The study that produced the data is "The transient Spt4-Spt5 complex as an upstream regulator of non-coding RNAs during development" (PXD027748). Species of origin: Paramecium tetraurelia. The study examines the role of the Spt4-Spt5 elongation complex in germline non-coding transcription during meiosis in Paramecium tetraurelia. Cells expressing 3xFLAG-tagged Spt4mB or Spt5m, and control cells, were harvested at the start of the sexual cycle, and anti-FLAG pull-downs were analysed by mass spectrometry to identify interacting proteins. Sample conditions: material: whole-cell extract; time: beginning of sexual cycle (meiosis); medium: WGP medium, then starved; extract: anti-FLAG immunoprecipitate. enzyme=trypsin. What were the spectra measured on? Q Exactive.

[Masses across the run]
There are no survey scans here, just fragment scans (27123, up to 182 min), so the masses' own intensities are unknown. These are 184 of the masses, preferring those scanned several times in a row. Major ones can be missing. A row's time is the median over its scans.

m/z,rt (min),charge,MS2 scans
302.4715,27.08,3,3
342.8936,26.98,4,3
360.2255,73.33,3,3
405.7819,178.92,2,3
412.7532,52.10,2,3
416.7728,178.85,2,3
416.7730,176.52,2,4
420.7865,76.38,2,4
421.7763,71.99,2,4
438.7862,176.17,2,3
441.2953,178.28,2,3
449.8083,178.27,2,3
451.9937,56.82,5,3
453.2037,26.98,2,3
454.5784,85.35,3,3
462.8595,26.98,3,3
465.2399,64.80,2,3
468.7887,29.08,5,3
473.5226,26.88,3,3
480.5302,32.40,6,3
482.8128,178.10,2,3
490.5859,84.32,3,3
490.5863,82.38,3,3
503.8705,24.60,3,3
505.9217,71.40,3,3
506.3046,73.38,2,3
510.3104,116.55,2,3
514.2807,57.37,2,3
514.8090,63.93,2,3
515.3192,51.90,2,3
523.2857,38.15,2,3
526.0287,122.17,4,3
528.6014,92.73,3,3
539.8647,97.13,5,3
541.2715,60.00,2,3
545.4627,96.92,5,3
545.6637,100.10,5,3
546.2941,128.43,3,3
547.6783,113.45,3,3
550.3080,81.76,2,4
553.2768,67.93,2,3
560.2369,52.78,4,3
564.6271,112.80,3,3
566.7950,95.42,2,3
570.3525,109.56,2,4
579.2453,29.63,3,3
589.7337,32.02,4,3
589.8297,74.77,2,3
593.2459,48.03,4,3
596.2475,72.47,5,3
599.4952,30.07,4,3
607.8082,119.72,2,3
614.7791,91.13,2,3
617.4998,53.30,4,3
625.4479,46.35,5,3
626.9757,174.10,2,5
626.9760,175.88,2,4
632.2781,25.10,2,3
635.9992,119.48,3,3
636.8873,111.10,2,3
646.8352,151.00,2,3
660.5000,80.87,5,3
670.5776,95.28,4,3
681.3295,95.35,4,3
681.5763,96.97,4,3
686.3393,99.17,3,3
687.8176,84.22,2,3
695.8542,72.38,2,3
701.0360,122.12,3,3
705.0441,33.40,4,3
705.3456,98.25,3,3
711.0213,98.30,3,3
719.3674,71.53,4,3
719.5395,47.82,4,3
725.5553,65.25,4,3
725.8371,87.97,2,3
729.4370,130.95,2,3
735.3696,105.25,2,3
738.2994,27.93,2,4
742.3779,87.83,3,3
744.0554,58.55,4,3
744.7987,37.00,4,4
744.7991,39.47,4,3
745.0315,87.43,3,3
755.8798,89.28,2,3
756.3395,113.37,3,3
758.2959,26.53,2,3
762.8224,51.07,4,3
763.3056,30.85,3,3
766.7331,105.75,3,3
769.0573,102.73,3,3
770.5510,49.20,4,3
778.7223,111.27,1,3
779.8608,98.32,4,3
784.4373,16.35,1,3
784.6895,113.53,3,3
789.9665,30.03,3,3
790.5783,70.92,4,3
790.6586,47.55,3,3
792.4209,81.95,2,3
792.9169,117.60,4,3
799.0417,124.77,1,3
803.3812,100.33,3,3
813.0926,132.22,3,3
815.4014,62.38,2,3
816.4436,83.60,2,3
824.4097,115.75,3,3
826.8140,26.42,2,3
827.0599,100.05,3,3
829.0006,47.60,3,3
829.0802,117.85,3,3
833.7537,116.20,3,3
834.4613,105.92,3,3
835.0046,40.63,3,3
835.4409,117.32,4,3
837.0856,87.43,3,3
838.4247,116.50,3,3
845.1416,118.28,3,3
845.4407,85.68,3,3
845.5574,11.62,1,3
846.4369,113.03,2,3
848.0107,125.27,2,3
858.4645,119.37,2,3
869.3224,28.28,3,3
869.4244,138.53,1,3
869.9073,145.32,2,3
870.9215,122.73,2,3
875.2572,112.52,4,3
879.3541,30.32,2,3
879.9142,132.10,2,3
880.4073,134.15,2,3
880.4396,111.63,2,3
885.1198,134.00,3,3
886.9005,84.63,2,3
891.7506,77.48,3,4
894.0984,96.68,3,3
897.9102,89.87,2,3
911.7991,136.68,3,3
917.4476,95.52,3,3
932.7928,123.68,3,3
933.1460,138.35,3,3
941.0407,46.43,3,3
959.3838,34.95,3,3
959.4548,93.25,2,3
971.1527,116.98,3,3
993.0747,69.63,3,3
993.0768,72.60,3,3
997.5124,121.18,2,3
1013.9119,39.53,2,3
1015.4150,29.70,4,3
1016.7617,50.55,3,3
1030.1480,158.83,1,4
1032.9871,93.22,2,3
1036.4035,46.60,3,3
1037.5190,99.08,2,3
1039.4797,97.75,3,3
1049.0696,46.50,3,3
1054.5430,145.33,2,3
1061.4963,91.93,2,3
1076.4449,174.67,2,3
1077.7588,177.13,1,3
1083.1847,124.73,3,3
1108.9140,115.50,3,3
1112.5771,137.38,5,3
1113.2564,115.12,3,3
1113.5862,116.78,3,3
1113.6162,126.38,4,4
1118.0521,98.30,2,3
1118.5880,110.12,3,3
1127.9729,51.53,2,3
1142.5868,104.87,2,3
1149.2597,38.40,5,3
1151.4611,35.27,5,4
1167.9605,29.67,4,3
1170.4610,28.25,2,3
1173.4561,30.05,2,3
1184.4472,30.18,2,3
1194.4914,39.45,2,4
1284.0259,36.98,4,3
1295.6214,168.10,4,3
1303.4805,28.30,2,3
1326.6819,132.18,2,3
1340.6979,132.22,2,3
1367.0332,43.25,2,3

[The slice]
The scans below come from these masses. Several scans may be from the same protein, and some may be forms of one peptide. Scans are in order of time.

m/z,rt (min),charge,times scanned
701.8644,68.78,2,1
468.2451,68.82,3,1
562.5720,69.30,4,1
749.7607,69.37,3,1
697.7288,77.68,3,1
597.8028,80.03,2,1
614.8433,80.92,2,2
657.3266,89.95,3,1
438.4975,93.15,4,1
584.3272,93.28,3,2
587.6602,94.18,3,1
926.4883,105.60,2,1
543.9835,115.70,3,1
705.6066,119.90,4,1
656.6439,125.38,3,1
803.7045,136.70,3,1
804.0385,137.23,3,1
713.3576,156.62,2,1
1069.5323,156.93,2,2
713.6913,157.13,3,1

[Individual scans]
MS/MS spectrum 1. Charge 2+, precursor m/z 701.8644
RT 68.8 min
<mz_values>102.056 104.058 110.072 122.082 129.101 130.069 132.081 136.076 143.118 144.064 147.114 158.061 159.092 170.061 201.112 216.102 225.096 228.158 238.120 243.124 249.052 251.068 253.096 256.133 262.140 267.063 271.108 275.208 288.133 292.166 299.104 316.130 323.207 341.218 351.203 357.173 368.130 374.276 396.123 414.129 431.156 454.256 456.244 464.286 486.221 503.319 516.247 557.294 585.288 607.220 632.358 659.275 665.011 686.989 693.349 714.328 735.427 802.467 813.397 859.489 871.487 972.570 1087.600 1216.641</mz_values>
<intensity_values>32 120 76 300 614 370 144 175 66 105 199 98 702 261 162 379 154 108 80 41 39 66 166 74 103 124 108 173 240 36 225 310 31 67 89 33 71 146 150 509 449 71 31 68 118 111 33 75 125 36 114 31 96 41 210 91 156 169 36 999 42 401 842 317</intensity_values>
Annotation: 147.114 is y1, 275.208 is y2, 374.276 is y3, 503.319 is y4, 632.358 is y5, 802.467 is y7, 859.489 is y8, 972.570 is y9, 1087.600 is y10, 1216.641 is y11, 316.130 is b2, 431.156 is b3, 129.101 is y1-H2O, 288.133 is a2, 693.349 is p-NH3 2+, 341.218 is int IGGL, 102.056 is imm E, 159.092 is imm W
Call: WEDIGGLEEVKK
Confidence: 99%

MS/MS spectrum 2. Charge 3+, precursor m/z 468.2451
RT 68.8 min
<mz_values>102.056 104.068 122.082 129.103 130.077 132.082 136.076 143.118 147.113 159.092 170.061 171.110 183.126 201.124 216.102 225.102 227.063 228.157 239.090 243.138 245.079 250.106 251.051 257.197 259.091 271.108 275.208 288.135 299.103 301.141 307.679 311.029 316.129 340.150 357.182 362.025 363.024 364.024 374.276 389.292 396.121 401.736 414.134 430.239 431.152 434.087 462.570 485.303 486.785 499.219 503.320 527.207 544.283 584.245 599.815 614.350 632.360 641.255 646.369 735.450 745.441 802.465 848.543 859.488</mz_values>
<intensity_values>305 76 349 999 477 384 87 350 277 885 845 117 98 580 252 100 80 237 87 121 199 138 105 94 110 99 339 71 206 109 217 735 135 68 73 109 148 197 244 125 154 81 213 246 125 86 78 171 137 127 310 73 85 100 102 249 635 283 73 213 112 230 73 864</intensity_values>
Same neutral mass as scan 1, in a different charge state and at about the same time. Shared peaks include scan 1's b3, y1, y2, y3, y4, y5, y7 and y8.
Annotation: 147.113 is y1, 275.208 is y2, 374.276 is y3, 503.320 is y4, 632.360 is y5, 745.441 is y6, 802.465 is y7, 401.736 is y7 2+, 859.488 is y8, 486.785 is y9 2+, 316.129 is b2, 431.152 is b3, 129.103 is y1-H2O, 257.197 is y2-H2O, 485.303 is y4-H2O, 614.350 is y5-H2O, 307.679 is y5-H2O 2+, 599.815 is y11-H2O 2+, 288.135 is a2, 462.570 is p-NH3 3+, 102.056 is imm E, 159.092 is imm W
Call: WEDIGGLEEVKK
Confidence: 99%

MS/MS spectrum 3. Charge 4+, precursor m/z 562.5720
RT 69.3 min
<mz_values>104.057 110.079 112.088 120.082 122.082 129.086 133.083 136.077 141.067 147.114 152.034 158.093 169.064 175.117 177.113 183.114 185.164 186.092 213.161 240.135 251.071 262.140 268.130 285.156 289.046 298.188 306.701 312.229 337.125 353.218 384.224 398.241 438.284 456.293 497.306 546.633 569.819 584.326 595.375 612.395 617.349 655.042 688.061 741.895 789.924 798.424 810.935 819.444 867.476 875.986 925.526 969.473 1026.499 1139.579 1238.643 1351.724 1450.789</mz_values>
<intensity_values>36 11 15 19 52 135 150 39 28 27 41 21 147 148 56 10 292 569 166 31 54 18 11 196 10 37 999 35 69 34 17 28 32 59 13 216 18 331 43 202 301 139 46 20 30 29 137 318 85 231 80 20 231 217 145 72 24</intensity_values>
Annotation: 175.117 is y1, 612.395 is y5, 306.701 is y5 2+, 569.819 is y10 2+, 819.444 is y15 2+, 546.633 is y15 3+, 875.986 is y16 2+, 584.326 is y16 3+, 925.526 is y17 2+, 617.349 is y17 3+, 655.042 is y18 3+, 688.061 is y19 3+, 285.156 is b3, 398.241 is b4, 497.306 is b5, 595.375 is y5-NH3, 298.188 is y5-NH3 2+, 810.935 is y15-NH3 2+, 867.476 is y16-NH3 2+, 268.130 is b3-NH3, 158.093 is a2, 185.164 is int VI-CO, 213.161 is int VI, 312.229 is int VIV, 438.284 is int PALR, 112.088 is imm R-NH3
Call: GQVIVIGATNRPNSIDPALRR
Confidence: 90%

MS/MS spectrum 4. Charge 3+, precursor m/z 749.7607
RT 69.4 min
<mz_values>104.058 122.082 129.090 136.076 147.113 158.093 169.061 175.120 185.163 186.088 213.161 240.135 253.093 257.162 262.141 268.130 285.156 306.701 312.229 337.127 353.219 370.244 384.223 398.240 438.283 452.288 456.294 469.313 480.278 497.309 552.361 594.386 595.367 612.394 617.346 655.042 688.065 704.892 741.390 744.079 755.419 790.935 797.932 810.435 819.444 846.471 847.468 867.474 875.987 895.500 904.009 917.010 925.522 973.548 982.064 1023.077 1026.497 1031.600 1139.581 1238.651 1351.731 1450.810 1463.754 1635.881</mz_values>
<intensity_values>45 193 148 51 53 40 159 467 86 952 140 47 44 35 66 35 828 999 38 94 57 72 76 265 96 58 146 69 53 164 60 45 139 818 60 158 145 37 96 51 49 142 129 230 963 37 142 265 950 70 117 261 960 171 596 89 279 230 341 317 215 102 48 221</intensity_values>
The same neutral mass as scan 3, at another charge and at about the same time. Shared peaks include that scan's y1, y5, y5 2+, y15 2+, y16 2+, y17 2+, y18 3+ and y19 3+.
Annotation: 175.120 is y1, 612.394 is y5, 306.701 is y5 2+, 704.892 is y12 2+, 755.419 is y13 2+, 790.935 is y14 2+, 819.444 is y15 2+, 875.987 is y16 2+, 925.522 is y17 2+, 982.064 is y18 2+, 655.042 is y18 3+, 1031.600 is y19 2+, 688.065 is y19 3+, 186.088 is b2, 285.156 is b3, 398.240 is b4, 497.309 is b5, 1635.881 is b16, 595.367 is y5-NH3, 810.435 is y15-H2O 2+, 867.474 is y16-NH3 2+, 917.010 is y17-NH3 2+, 973.548 is y18-NH3 2+, 1023.077 is y19-NH3 2+, 169.061 is b2-NH3, 268.130 is b3-NH3, 480.278 is b5-NH3, 158.093 is a2, 257.162 is a3, 370.244 is a4, 469.313 is a5, 744.079 is p-NH3 3+, 185.163 is int VI-CO, 213.161 is int VI, 312.229 is int VIV, 438.283 is int PALR
Call: GQVIVIGATNRPNSIDPALRR
Confidence: 99%

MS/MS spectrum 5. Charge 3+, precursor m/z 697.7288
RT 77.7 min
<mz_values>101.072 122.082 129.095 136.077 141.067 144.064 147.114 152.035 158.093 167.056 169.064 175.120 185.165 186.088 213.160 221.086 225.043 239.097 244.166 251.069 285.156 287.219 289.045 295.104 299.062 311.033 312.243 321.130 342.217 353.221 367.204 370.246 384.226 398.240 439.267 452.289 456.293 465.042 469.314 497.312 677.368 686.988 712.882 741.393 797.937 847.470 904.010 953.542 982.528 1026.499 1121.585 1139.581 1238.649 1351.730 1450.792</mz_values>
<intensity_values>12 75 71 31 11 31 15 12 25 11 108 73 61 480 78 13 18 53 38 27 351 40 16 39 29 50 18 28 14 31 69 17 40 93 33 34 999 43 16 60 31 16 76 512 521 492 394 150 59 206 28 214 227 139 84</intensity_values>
Relative to scan 3, the neutral mass is about 156.09 Da lighter. Recurring here: scan 3's b3, b4, b5 and y1. Moved by the same mass, divided by the ion's charge: scan 3's y5 to 456.293 (y4 here), y15 2+ to 741.393 (y14 2+ here), y16 2+ to 797.937 (y15 2+ here), y17 2+ to 847.470 (y16 2+ here).
Annotation: 175.120 is y1, 456.293 is y4, 982.528 is y9, 677.368 is y12 2+, 712.882 is y13 2+, 741.393 is y14 2+, 797.937 is y15 2+, 847.470 is y16 2+, 904.010 is y17 2+, 186.088 is b2, 285.156 is b3, 398.240 is b4, 497.312 is b5, 953.542 is b10, 342.217 is y3-NH3, 439.267 is y4-NH3, 158.093 is a2, 370.246 is a4, 469.314 is a5, 185.165 is int VI-CO, 213.160 is int VI, 101.072 is imm Q
Call: GQVIVIGATNRPNSIDPALR
Confidence: 99%

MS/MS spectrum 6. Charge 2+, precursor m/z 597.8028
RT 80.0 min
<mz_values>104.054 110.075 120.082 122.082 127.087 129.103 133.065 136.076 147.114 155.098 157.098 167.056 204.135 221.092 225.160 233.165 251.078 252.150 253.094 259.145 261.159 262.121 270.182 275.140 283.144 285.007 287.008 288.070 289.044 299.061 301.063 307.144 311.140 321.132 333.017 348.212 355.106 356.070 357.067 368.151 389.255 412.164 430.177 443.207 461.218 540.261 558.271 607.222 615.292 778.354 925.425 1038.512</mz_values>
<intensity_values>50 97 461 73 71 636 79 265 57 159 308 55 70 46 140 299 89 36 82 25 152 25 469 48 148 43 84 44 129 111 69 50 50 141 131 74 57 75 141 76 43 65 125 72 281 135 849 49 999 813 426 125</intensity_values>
Annotation: 147.114 is y1, 204.135 is y2, 307.144 is y3, 461.218 is y5, 558.271 is y6, 615.292 is y7, 778.354 is y8, 925.425 is y9, 1038.512 is y10, 157.098 is b2, 270.182 is b3, 129.103 is a2, 221.092 is int YG, 233.165 is int LF-CO, 261.159 is int LF, 283.144 is int FY-CO, 311.140 is int FY, 412.164 is int PPGCG, 120.082 is imm F, 136.076 is imm Y
Call: GVLFYGPPGCGK
Confidence: 99%

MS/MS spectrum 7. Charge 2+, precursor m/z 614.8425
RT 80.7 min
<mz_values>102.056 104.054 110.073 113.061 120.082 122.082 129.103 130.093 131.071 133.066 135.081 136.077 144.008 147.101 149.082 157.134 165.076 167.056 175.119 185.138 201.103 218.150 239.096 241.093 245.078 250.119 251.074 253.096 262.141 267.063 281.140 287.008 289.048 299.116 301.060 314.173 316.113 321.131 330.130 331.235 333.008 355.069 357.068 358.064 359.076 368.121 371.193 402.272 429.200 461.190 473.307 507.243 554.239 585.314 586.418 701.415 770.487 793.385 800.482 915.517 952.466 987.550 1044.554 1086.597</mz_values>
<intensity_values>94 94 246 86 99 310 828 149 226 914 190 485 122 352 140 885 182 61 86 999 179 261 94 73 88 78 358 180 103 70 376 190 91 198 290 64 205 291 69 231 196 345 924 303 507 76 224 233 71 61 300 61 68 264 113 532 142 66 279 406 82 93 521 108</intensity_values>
Annotation: 218.150 is y2, 331.235 is y3, 402.272 is y4, 473.307 is y5, 701.415 is y7, 800.482 is y8, 915.517 is y9, 1044.554 is y10, 314.173 is b3, 429.200 is b4, 129.103 is y1-H2O, 157.134 is a2, 316.113 is int AED, 330.130 is int DVD, 371.193 is int DLAA, 102.056 is imm E
Call: LAEDVDLAAIAK
Confidence: 99%

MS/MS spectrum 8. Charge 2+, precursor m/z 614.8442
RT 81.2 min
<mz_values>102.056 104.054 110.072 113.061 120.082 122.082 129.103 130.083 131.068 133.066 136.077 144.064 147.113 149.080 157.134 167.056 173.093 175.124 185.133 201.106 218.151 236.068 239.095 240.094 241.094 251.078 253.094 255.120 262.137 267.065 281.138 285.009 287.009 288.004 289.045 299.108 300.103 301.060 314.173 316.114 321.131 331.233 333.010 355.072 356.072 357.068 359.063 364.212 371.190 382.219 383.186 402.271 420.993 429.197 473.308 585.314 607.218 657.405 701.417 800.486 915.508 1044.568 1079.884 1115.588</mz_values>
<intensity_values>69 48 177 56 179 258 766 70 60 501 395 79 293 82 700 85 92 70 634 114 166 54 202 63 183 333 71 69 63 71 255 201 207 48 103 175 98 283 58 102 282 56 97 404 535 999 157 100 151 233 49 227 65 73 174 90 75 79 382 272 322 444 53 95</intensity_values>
The same precursor as scan 7. Recurring here: that scan's y2, y3, y4, y5, y7, y8, y9 and y10.
Annotation: 147.113 is y1, 218.151 is y2, 331.233 is y3, 402.271 is y4, 473.308 is y5, 701.417 is y7, 800.486 is y8, 915.508 is y9, 1044.568 is y10, 1115.588 is y11, 314.173 is b3, 429.197 is b4, 129.103 is y1-H2O, 157.134 is a2, 316.114 is int AED, 371.190 is int DLAA, 102.056 is imm E
Call: LAEDVDLAAIAK
Confidence: 99%

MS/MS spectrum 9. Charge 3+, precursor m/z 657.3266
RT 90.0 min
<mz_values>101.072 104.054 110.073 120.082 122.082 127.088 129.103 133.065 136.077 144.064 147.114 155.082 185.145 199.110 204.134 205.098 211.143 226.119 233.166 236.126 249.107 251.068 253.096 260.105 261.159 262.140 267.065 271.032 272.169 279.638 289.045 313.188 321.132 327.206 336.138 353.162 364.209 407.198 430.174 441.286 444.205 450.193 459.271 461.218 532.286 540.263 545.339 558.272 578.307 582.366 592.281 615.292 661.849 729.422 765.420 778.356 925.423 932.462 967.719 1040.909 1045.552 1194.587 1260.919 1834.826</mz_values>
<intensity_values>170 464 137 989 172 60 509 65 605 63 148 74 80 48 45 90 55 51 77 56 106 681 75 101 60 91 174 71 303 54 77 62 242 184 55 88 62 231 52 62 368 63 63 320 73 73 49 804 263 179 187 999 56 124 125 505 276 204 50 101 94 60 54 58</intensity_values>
Relative to scan 6, the neutral mass is about 775.37 Da heavier. The peaks in common include that scan's y1, y2, y5, y6, y7, y8 and y9. Moved by the same mass: scan 6's b2 to 932.462 (b9 here), b3 to 1045.552 (b10 here).
Annotation: 147.114 is y1, 204.134 is y2, 461.218 is y5, 558.272 is y6, 279.638 is y6 2+, 615.292 is y7, 778.356 is y8, 925.423 is y9, 1194.587 is y12, 661.849 is y13 2+, 205.098 is b2, 336.138 is b3, 932.462 is b9, 1045.552 is b10, 129.103 is y1-H2O, 127.088 is int GP-CO, 155.082 is int GP, 226.119 is int QP, 233.166 is int LF-CO, 260.105 is int MQ, 261.159 is int LF, 313.188 is int PSK, 582.366 is int PSKGVL, 101.072 is imm Q, 104.054 is imm M, 120.082 is imm F, 136.077 is imm Y
Call: FGMQPSKGVLFYGPPGCGK
Confidence: 99%

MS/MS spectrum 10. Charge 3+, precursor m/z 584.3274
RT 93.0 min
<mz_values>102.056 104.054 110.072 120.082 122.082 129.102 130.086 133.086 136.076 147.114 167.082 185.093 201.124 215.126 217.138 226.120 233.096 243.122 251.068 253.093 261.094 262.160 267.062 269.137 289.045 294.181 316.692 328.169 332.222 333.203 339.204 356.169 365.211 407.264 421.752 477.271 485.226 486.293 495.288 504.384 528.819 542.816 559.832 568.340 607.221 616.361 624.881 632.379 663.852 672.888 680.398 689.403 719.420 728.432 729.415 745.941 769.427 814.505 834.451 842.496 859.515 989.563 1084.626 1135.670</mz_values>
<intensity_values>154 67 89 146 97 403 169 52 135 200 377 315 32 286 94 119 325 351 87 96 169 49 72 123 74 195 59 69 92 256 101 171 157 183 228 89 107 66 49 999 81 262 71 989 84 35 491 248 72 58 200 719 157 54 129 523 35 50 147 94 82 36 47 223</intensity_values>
Annotation: 147.114 is y1, 294.181 is y2, 407.264 is y3, 632.379 is y5, 316.692 is y5 2+, 769.427 is y6, 1135.670 is y9, 568.340 is y9 2+, 624.881 is y10 2+, 689.403 is y11 2+, 745.941 is y12 2+, 261.094 is b2, 129.102 is y1-H2O, 130.086 is y1-NH3, 559.832 is y9-NH3 2+, 616.361 is y10-NH3 2+, 680.398 is y11-H2O 2+, 356.169 is b3-H2O, 663.852 is b11-H2O 2+, 102.056 is a1, 233.096 is a2, 226.120 is int PQ, 339.204 is int PQL, 729.415 is int PLRHPQ, 104.054 is imm M, 110.072 is imm H, 120.082 is imm F
Call: EMIELPLRHPQLFK
Confidence: 99%

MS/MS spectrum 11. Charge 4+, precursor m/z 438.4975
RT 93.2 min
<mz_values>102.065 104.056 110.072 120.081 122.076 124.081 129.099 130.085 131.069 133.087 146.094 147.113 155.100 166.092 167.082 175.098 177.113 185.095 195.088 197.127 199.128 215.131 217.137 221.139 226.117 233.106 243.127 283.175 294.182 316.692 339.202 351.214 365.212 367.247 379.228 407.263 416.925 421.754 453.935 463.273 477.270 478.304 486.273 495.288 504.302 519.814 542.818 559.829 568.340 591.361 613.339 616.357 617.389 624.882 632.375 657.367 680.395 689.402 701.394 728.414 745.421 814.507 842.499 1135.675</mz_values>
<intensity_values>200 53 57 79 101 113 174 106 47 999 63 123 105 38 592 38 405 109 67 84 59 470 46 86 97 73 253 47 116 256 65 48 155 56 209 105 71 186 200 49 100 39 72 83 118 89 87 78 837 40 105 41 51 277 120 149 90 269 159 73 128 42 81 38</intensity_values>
The same neutral mass as scan 10, in a different charge state and at about the same time. Shared peaks include that scan's y2, y3, y5, y5 2+, y9, y9 2+, y10 2+ and y11 2+.
Annotation: 147.113 is y1, 294.182 is y2, 407.263 is y3, 632.375 is y5, 316.692 is y5 2+, 463.273 is y7 2+, 519.814 is y8 2+, 1135.675 is y9, 568.340 is y9 2+, 379.228 is y9 3+, 624.882 is y10 2+, 416.925 is y10 3+, 689.402 is y11 2+, 130.085 is y1-NH3, 559.829 is y9-NH3 2+, 680.395 is y11-H2O 2+, 339.202 is int PQL, 367.247 is int PLR, 486.273 is int PQLF, 504.302 is int PLRH, 104.056 is imm M, 110.072 is imm H, 120.081 is imm F
Call: EMIELPLRHPQLFK
Confidence: 99%

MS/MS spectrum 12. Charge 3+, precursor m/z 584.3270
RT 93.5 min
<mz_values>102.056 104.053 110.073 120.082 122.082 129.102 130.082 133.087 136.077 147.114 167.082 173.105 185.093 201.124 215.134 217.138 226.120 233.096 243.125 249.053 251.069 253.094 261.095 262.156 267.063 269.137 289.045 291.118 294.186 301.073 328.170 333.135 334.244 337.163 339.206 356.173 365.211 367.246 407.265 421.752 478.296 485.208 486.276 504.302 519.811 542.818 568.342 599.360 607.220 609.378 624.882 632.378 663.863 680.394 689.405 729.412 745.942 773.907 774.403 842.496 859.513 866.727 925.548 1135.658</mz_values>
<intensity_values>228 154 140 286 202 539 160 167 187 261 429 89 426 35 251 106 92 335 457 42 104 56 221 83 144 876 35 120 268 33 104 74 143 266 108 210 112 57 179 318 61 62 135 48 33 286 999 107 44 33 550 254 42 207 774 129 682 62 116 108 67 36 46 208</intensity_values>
The same precursor as scan 10. Recurring here: scan 10's y2, y3, y5, y9, y9 2+, y10 2+, y11 2+ and y12 2+.
Annotation: 147.114 is y1, 294.186 is y2, 407.265 is y3, 632.378 is y5, 925.548 is y7, 519.811 is y8 2+, 1135.658 is y9, 568.342 is y9 2+, 624.882 is y10 2+, 689.405 is y11 2+, 745.942 is y12 2+, 261.095 is b2, 729.412 is b12 2+, 129.102 is y1-H2O, 680.394 is y11-H2O 2+, 485.208 is b4-H2O, 663.863 is b11-H2O 2+, 102.056 is a1, 233.096 is a2, 226.120 is int PQ, 339.206 is int PQL, 367.246 is int PLR, 486.276 is int PQLF, 504.302 is int PLRH, 104.053 is imm M, 110.073 is imm H, 120.082 is imm F
Call: EMIELPLRHPQLFK
Confidence: 99%

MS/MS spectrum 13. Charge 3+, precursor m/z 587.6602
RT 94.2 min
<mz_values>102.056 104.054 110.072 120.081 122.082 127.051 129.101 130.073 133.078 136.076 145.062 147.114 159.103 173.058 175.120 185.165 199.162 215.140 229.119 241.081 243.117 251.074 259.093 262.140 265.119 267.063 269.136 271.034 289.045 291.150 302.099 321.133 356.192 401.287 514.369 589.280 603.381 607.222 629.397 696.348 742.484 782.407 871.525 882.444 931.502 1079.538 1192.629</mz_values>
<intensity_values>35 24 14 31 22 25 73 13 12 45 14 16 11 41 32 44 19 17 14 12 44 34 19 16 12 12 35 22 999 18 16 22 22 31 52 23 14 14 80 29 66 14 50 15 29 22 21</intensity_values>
Annotation: 147.114 is y1, 603.381 is y6, 1079.538 is y10, 1192.629 is y11, 129.101 is y1-H2O, 185.165 is a2, 102.056 is imm E, 104.054 is imm M
Call: VINQLLTEMDGISAKK with an M+1 precursor
Confidence: 80%

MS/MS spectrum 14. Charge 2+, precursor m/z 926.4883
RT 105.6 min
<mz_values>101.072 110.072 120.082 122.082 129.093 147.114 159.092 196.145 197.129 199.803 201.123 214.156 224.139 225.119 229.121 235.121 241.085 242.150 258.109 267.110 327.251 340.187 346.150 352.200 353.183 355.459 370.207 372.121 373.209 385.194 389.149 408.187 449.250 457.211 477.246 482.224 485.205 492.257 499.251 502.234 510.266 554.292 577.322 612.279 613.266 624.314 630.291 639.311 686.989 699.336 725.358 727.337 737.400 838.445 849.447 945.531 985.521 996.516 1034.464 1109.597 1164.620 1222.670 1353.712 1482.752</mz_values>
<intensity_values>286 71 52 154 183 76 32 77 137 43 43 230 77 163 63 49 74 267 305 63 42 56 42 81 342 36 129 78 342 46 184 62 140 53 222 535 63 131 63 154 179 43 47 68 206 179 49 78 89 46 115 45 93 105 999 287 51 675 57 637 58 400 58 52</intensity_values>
Annotation: 147.114 is y1, 373.209 is y3, 510.266 is y4, 639.311 is y5, 849.447 is y7, 996.516 is y8, 1109.597 is y9, 1222.670 is y10, 1353.712 is y11, 1482.752 is y12, 242.150 is b2, 370.207 is b3, 499.251 is b4, 630.291 is b5, 492.257 is y4-H2O, 224.139 is b2-H2O, 225.119 is b2-NH3, 352.200 is b3-H2O, 353.183 is b3-NH3, 482.224 is b4-NH3, 612.279 is b5-H2O, 613.266 is b5-NH3, 725.358 is b6-H2O, 838.445 is b7-H2O, 985.521 is b8-H2O, 101.072 is a1, 214.156 is a2, 235.121 is int HP, 258.109 is int QE, 267.110 is int EH, 340.187 is int PIE, 389.149 is int QEM, 477.246 is int PIEH, 502.234 is int LQEM, 110.072 is imm H, 120.082 is imm F
Call: QLQEMILFPIEHPEK
Confidence: 99%

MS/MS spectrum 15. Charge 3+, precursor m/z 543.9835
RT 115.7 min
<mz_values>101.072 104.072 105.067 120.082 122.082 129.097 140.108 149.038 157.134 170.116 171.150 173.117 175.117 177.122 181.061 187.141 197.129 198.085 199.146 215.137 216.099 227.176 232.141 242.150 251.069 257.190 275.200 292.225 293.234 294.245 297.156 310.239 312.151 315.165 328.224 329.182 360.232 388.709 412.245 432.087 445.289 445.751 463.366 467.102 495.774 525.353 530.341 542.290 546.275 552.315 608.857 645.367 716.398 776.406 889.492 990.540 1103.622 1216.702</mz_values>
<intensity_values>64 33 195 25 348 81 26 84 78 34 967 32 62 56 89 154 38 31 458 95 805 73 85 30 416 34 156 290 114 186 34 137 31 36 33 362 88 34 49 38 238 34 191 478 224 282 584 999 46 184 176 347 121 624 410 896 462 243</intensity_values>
Annotation: 175.117 is y1, 232.141 is y2, 360.232 is y3, 530.341 is y5, 645.367 is y6, 776.406 is y7, 388.709 is y7 2+, 889.492 is y8, 990.540 is y9, 495.774 is y9 2+, 1103.622 is y10, 552.315 is y10 2+, 1216.702 is y11, 608.857 is y11 2+, 716.398 is y13 2+, 199.146 is b2, 171.150 is a2, 197.129 is int LT-H2O, 215.137 is int LT, 216.099 is int SQ, 227.176 is int LL, 242.150 is int QL, 297.156 is int VSQ-H2O, 315.165 is int VSQ, 328.224 is int LLT, 329.182 is int SQL, 101.072 is imm Q
Call: VVSQLLTLMDGLKGR
Confidence: 99%

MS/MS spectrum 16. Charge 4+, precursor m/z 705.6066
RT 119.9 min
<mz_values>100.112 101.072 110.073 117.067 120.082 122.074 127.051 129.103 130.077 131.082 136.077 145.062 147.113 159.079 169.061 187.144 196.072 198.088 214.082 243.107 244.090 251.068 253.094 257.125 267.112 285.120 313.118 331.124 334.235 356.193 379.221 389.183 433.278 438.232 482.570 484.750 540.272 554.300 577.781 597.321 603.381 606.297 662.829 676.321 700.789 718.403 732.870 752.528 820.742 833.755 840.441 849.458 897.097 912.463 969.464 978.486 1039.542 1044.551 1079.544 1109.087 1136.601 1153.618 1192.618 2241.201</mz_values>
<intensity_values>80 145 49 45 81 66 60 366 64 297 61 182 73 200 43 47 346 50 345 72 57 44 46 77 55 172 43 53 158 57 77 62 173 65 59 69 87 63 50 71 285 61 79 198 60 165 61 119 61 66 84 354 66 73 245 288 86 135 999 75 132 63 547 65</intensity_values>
Annotation: 147.113 is y1, 433.278 is y4, 603.381 is y6, 718.403 is y7, 849.458 is y8, 978.486 is y9, 1079.544 is y10, 540.272 is y10 2+, 1192.618 is y11, 554.300 is y15 3+, 1044.551 is y19 2+, 145.062 is b2, 129.103 is y1-H2O, 127.051 is b2-H2O, 214.082 is b3-H2O, 285.120 is b4-H2O, 912.463 is b20-NH3 2+, 117.067 is a2, 243.107 is int NQ, 244.090 is int AGD, 257.125 is int AGGA, 331.124 is int SAGD, 356.193 is int INQ, 101.072 is imm Q
Call: GSSAGDAGGAGDRVINQLLTEMDGISAKK with an M+1 precursor
Confidence: 90%

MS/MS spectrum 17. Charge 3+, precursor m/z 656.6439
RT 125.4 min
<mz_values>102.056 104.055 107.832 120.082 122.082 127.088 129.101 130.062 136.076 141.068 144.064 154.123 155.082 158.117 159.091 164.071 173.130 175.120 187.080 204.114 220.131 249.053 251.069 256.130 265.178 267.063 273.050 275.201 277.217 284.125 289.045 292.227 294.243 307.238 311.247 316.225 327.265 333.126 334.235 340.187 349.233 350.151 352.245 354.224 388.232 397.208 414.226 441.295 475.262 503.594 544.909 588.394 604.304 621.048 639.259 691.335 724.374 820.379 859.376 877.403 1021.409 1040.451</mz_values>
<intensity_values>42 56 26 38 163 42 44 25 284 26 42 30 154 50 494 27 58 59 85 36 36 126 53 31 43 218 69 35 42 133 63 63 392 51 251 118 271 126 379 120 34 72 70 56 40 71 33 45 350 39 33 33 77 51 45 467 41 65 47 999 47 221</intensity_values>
Annotation: 175.120 is y1, 388.232 is y3, 475.262 is y4, 604.304 is y5, 691.335 is y6, 820.379 is y7, 877.403 is y8, 155.082 is b2, 284.125 is b3, 397.208 is b4, 127.088 is a2, 256.130 is a3, 340.187 is int PEL, 102.056 is imm E, 104.055 is imm M, 120.082 is imm F, 159.091 is imm W
Call: GPELLTM[Oxidation]WFGESESNVR
Confidence: 75%
Alternatives: GPELLTMW[Oxidation]FGESESNVR 25%

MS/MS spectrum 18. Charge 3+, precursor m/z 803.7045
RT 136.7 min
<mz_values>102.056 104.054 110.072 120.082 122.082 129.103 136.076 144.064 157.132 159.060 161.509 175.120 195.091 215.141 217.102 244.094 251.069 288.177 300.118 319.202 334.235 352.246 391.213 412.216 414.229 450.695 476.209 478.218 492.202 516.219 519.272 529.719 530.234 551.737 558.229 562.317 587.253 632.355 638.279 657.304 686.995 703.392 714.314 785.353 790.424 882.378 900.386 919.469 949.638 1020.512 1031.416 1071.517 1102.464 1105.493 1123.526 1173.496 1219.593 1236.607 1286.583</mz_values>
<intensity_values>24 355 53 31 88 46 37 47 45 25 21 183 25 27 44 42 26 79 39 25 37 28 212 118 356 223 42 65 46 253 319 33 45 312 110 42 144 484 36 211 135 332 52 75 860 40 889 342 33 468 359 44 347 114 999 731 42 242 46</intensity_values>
Annotation: 175.120 is y1, 391.213 is y3, 519.272 is y4, 632.355 is y5, 703.392 is y6, 790.424 is y7, 919.469 is y8, 1020.512 is y9, 1123.526 is y10, 1236.607 is y11, 558.229 is b5, 657.304 is b6, 714.314 is b7, 785.353 is b8, 900.386 is b9, 450.695 is b9 2+, 1031.416 is b10, 516.219 is b10 2+, 1102.464 is b11, 551.737 is b11 2+, 1173.496 is b12, 587.253 is b12 2+, 1286.583 is b13, 1219.593 is y11-NH3, 882.378 is b9-H2O, 530.234 is a5, 217.102 is int LC, 244.094 is int GAD, 102.056 is imm E, 104.054 is imm M, 110.072 is imm H, 120.082 is imm F
Call: DTHGFVGADMAALCTESALQCIR
Confidence: 99%

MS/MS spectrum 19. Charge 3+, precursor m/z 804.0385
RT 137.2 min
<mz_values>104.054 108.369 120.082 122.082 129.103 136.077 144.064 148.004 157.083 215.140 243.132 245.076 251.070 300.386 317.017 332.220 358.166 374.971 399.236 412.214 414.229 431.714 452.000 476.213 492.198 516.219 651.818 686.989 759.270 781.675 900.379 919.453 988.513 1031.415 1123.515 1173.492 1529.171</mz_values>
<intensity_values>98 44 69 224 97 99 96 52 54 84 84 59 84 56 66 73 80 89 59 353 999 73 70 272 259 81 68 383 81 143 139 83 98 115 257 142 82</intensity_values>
Annotation: 919.453 is y8, 1123.515 is y10, 900.379 is b9, 1031.415 is b10, 516.219 is b10 2+, 1173.492 is b12, 104.054 is imm M, 120.082 is imm F
Call: DTHGFVGADMAALCTESALQCIR with an M+1 precursor
Confidence: 60%

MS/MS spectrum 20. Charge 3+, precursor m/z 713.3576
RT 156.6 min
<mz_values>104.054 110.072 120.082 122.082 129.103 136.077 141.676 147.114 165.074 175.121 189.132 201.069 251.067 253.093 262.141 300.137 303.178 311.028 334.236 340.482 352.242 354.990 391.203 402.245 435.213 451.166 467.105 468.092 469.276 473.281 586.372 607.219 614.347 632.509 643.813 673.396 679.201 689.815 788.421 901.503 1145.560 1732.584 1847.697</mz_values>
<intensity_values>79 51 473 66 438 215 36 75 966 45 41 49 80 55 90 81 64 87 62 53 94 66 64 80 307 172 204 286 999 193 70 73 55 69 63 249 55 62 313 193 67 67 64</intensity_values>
Annotation: 175.121 is y1, 303.178 is y2, 402.245 is y3, 473.281 is y4, 586.372 is y5, 673.396 is y6, 788.421 is y7, 901.503 is y8, 1145.560 is y10, 300.137 is int PCV, 120.082 is imm F
Call: QASPCVLFFDELDSIAVQR
Confidence: 99%

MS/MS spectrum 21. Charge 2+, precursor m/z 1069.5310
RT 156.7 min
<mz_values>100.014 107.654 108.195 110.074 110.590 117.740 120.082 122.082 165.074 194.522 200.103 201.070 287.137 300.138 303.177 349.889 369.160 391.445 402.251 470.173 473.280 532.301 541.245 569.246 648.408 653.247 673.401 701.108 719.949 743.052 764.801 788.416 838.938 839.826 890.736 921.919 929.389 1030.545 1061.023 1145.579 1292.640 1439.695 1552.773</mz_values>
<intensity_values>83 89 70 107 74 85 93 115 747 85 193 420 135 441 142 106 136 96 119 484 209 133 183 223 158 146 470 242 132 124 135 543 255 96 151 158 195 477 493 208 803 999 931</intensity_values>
The same neutral mass as scan 20, at another charge and at about the same time. Recurring here: scan 20's y2, y3, y4, y6, y7 and y10.
Annotation: 303.177 is y2, 402.251 is y3, 473.280 is y4, 673.401 is y6, 788.416 is y7, 1030.545 is y9, 1145.579 is y10, 1292.640 is y11, 1439.695 is y12, 1552.773 is y13, 200.103 is b2, 287.137 is b3, 470.173 is b5-NH3, 569.246 is b6-NH3, 1061.023 is p-NH3 2+, 201.070 is int PC, 300.138 is int PCV, 120.082 is imm F
Call: QASPCVLFFDELDSIAVQR
Confidence: 99%

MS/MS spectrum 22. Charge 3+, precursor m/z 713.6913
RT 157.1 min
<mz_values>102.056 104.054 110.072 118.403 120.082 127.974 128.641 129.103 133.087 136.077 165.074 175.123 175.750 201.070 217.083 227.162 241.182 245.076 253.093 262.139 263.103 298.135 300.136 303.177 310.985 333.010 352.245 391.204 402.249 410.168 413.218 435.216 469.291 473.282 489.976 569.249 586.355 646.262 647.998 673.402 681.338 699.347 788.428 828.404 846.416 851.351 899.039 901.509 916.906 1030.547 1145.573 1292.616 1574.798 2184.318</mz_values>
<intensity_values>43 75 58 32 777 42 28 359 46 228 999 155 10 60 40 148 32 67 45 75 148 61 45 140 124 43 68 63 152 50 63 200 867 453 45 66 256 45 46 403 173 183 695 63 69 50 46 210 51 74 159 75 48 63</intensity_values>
Annotation: 303.177 is y2, 402.249 is y3, 473.282 is y4, 673.402 is y6, 788.428 is y7, 901.509 is y8, 1030.547 is y9, 1145.573 is y10, 699.347 is b7, 846.416 is b8, 681.338 is b7-H2O, 828.404 is b8-H2O, 201.070 is int PC, 217.083 is int DE-CO, 245.076 is int DE, 263.103 is int FD, 300.136 is int PCV, 410.168 is int FFD, 413.218 is int PCVL, 102.056 is imm E, 120.082 is imm F
Call: QASPCVLFFDELDSIAVQR with an M+1 precursor
Confidence: 99%

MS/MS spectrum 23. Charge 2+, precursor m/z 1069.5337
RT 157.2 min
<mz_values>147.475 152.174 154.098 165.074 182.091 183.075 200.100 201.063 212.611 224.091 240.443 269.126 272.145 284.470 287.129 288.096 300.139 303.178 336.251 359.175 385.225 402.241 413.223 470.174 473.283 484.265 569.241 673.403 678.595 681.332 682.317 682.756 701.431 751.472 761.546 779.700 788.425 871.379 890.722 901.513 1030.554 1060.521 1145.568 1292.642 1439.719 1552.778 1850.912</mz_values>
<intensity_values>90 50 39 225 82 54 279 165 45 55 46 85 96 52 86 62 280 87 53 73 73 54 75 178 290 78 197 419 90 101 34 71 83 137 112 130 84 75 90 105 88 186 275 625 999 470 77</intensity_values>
Same neutral mass as scan 20, in a different charge state. Recurring here: that scan's y2, y3, y4, y6, y7, y8 and y10.
Annotation: 303.178 is y2, 402.241 is y3, 473.283 is y4, 673.403 is y6, 788.425 is y7, 901.513 is y8, 1030.554 is y9, 1145.568 is y10, 1292.642 is y11, 1439.719 is y12, 1552.778 is y13, 200.100 is b2, 287.129 is b3, 385.225 is y3-NH3, 182.091 is b2-H2O, 183.075 is b2-NH3, 269.126 is b3-H2O, 470.174 is b5-NH3, 569.241 is b6-NH3, 681.332 is b7-H2O, 682.317 is b7-NH3, 1060.521 is p-H2O 2+, 300.139 is int PCV, 413.223 is int PCVL
Call: QASPCVLFFDELDSIAVQR
Confidence: 99%

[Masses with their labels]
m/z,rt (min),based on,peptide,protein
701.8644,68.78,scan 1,WEDIGGLEEVKK,Uncharacterized protein (A0DVN2)
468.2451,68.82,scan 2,WEDIGGLEEVKK,Uncharacterized protein (A0DVN2)
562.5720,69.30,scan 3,GQVIVIGATNRPNSIDPALRR,Uncharacterized protein (A0DVN2)
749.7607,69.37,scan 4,GQVIVIGATNRPNSIDPALRR,Uncharacterized protein (A0DVN2)
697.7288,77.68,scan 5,GQVIVIGATNRPNSIDPALR,Uncharacterized protein (A0DVN2)
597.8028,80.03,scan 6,GVLFYGPPGCGK,Uncharacterized protein (A0DVN2)
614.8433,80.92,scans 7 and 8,LAEDVDLAAIAK,Uncharacterized protein (A0DVN2)
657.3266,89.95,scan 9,FGMQPSKGVLFYGPPGCGK,Uncharacterized protein (A0DVN2)
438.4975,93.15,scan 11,EMIELPLRHPQLFK,Uncharacterized protein (A0DVN2)
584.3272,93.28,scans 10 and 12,EMIELPLRHPQLFK,Uncharacterized protein (A0DVN2)
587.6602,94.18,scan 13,VINQLLTEMDGISAKK with an M+1 precursor (uncertain),"Uncharacterized protein (A0DVN2), if the peptide is right"
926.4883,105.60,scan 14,QLQEMILFPIEHPEK,Uncharacterized protein (A0DVN2)
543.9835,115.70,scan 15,VVSQLLTLMDGLKGR,Uncharacterized protein (A0DVN2)
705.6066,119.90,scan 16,GSSAGDAGGAGDRVINQLLTEMDGISAKK with an M+1 precursor,Uncharacterized protein (A0DVN2)
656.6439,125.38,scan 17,GPELLTM[Oxidation]WFGESESNVR (site uncertain),Uncharacterized protein (A0DVN2)
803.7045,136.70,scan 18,DTHGFVGADMAALCTESALQCIR,Uncharacterized protein (A0DVN2)
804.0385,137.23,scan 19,DTHGFVGADMAALCTESALQCIR with an M+1 precursor (uncertain),"Uncharacterized protein (A0DVN2), if the peptide is right"
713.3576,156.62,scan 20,QASPCVLFFDELDSIAVQR,Uncharacterized protein (A0DVN2)
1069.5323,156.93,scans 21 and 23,QASPCVLFFDELDSIAVQR,Uncharacterized protein (A0DVN2)
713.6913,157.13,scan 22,QASPCVLFFDELDSIAVQR with an M+1 precursor,Uncharacterized protein (A0DVN2)

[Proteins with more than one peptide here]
- Scans 1, 2, 3, 4, 5, 6, 7, 8, 9, 10, 11, 12, 14, 15, 16, 17, 18, 20, 21, 22 and 23: 13 peptides of Uncharacterized protein (GSPATT00020752001, A0DVN2). These scans cover residues 230-243, 336-371, 402-436, 488-514, 518-536, 556-572 and 580-627 of its 817 residues. Scans 13 and 19 may belong here too.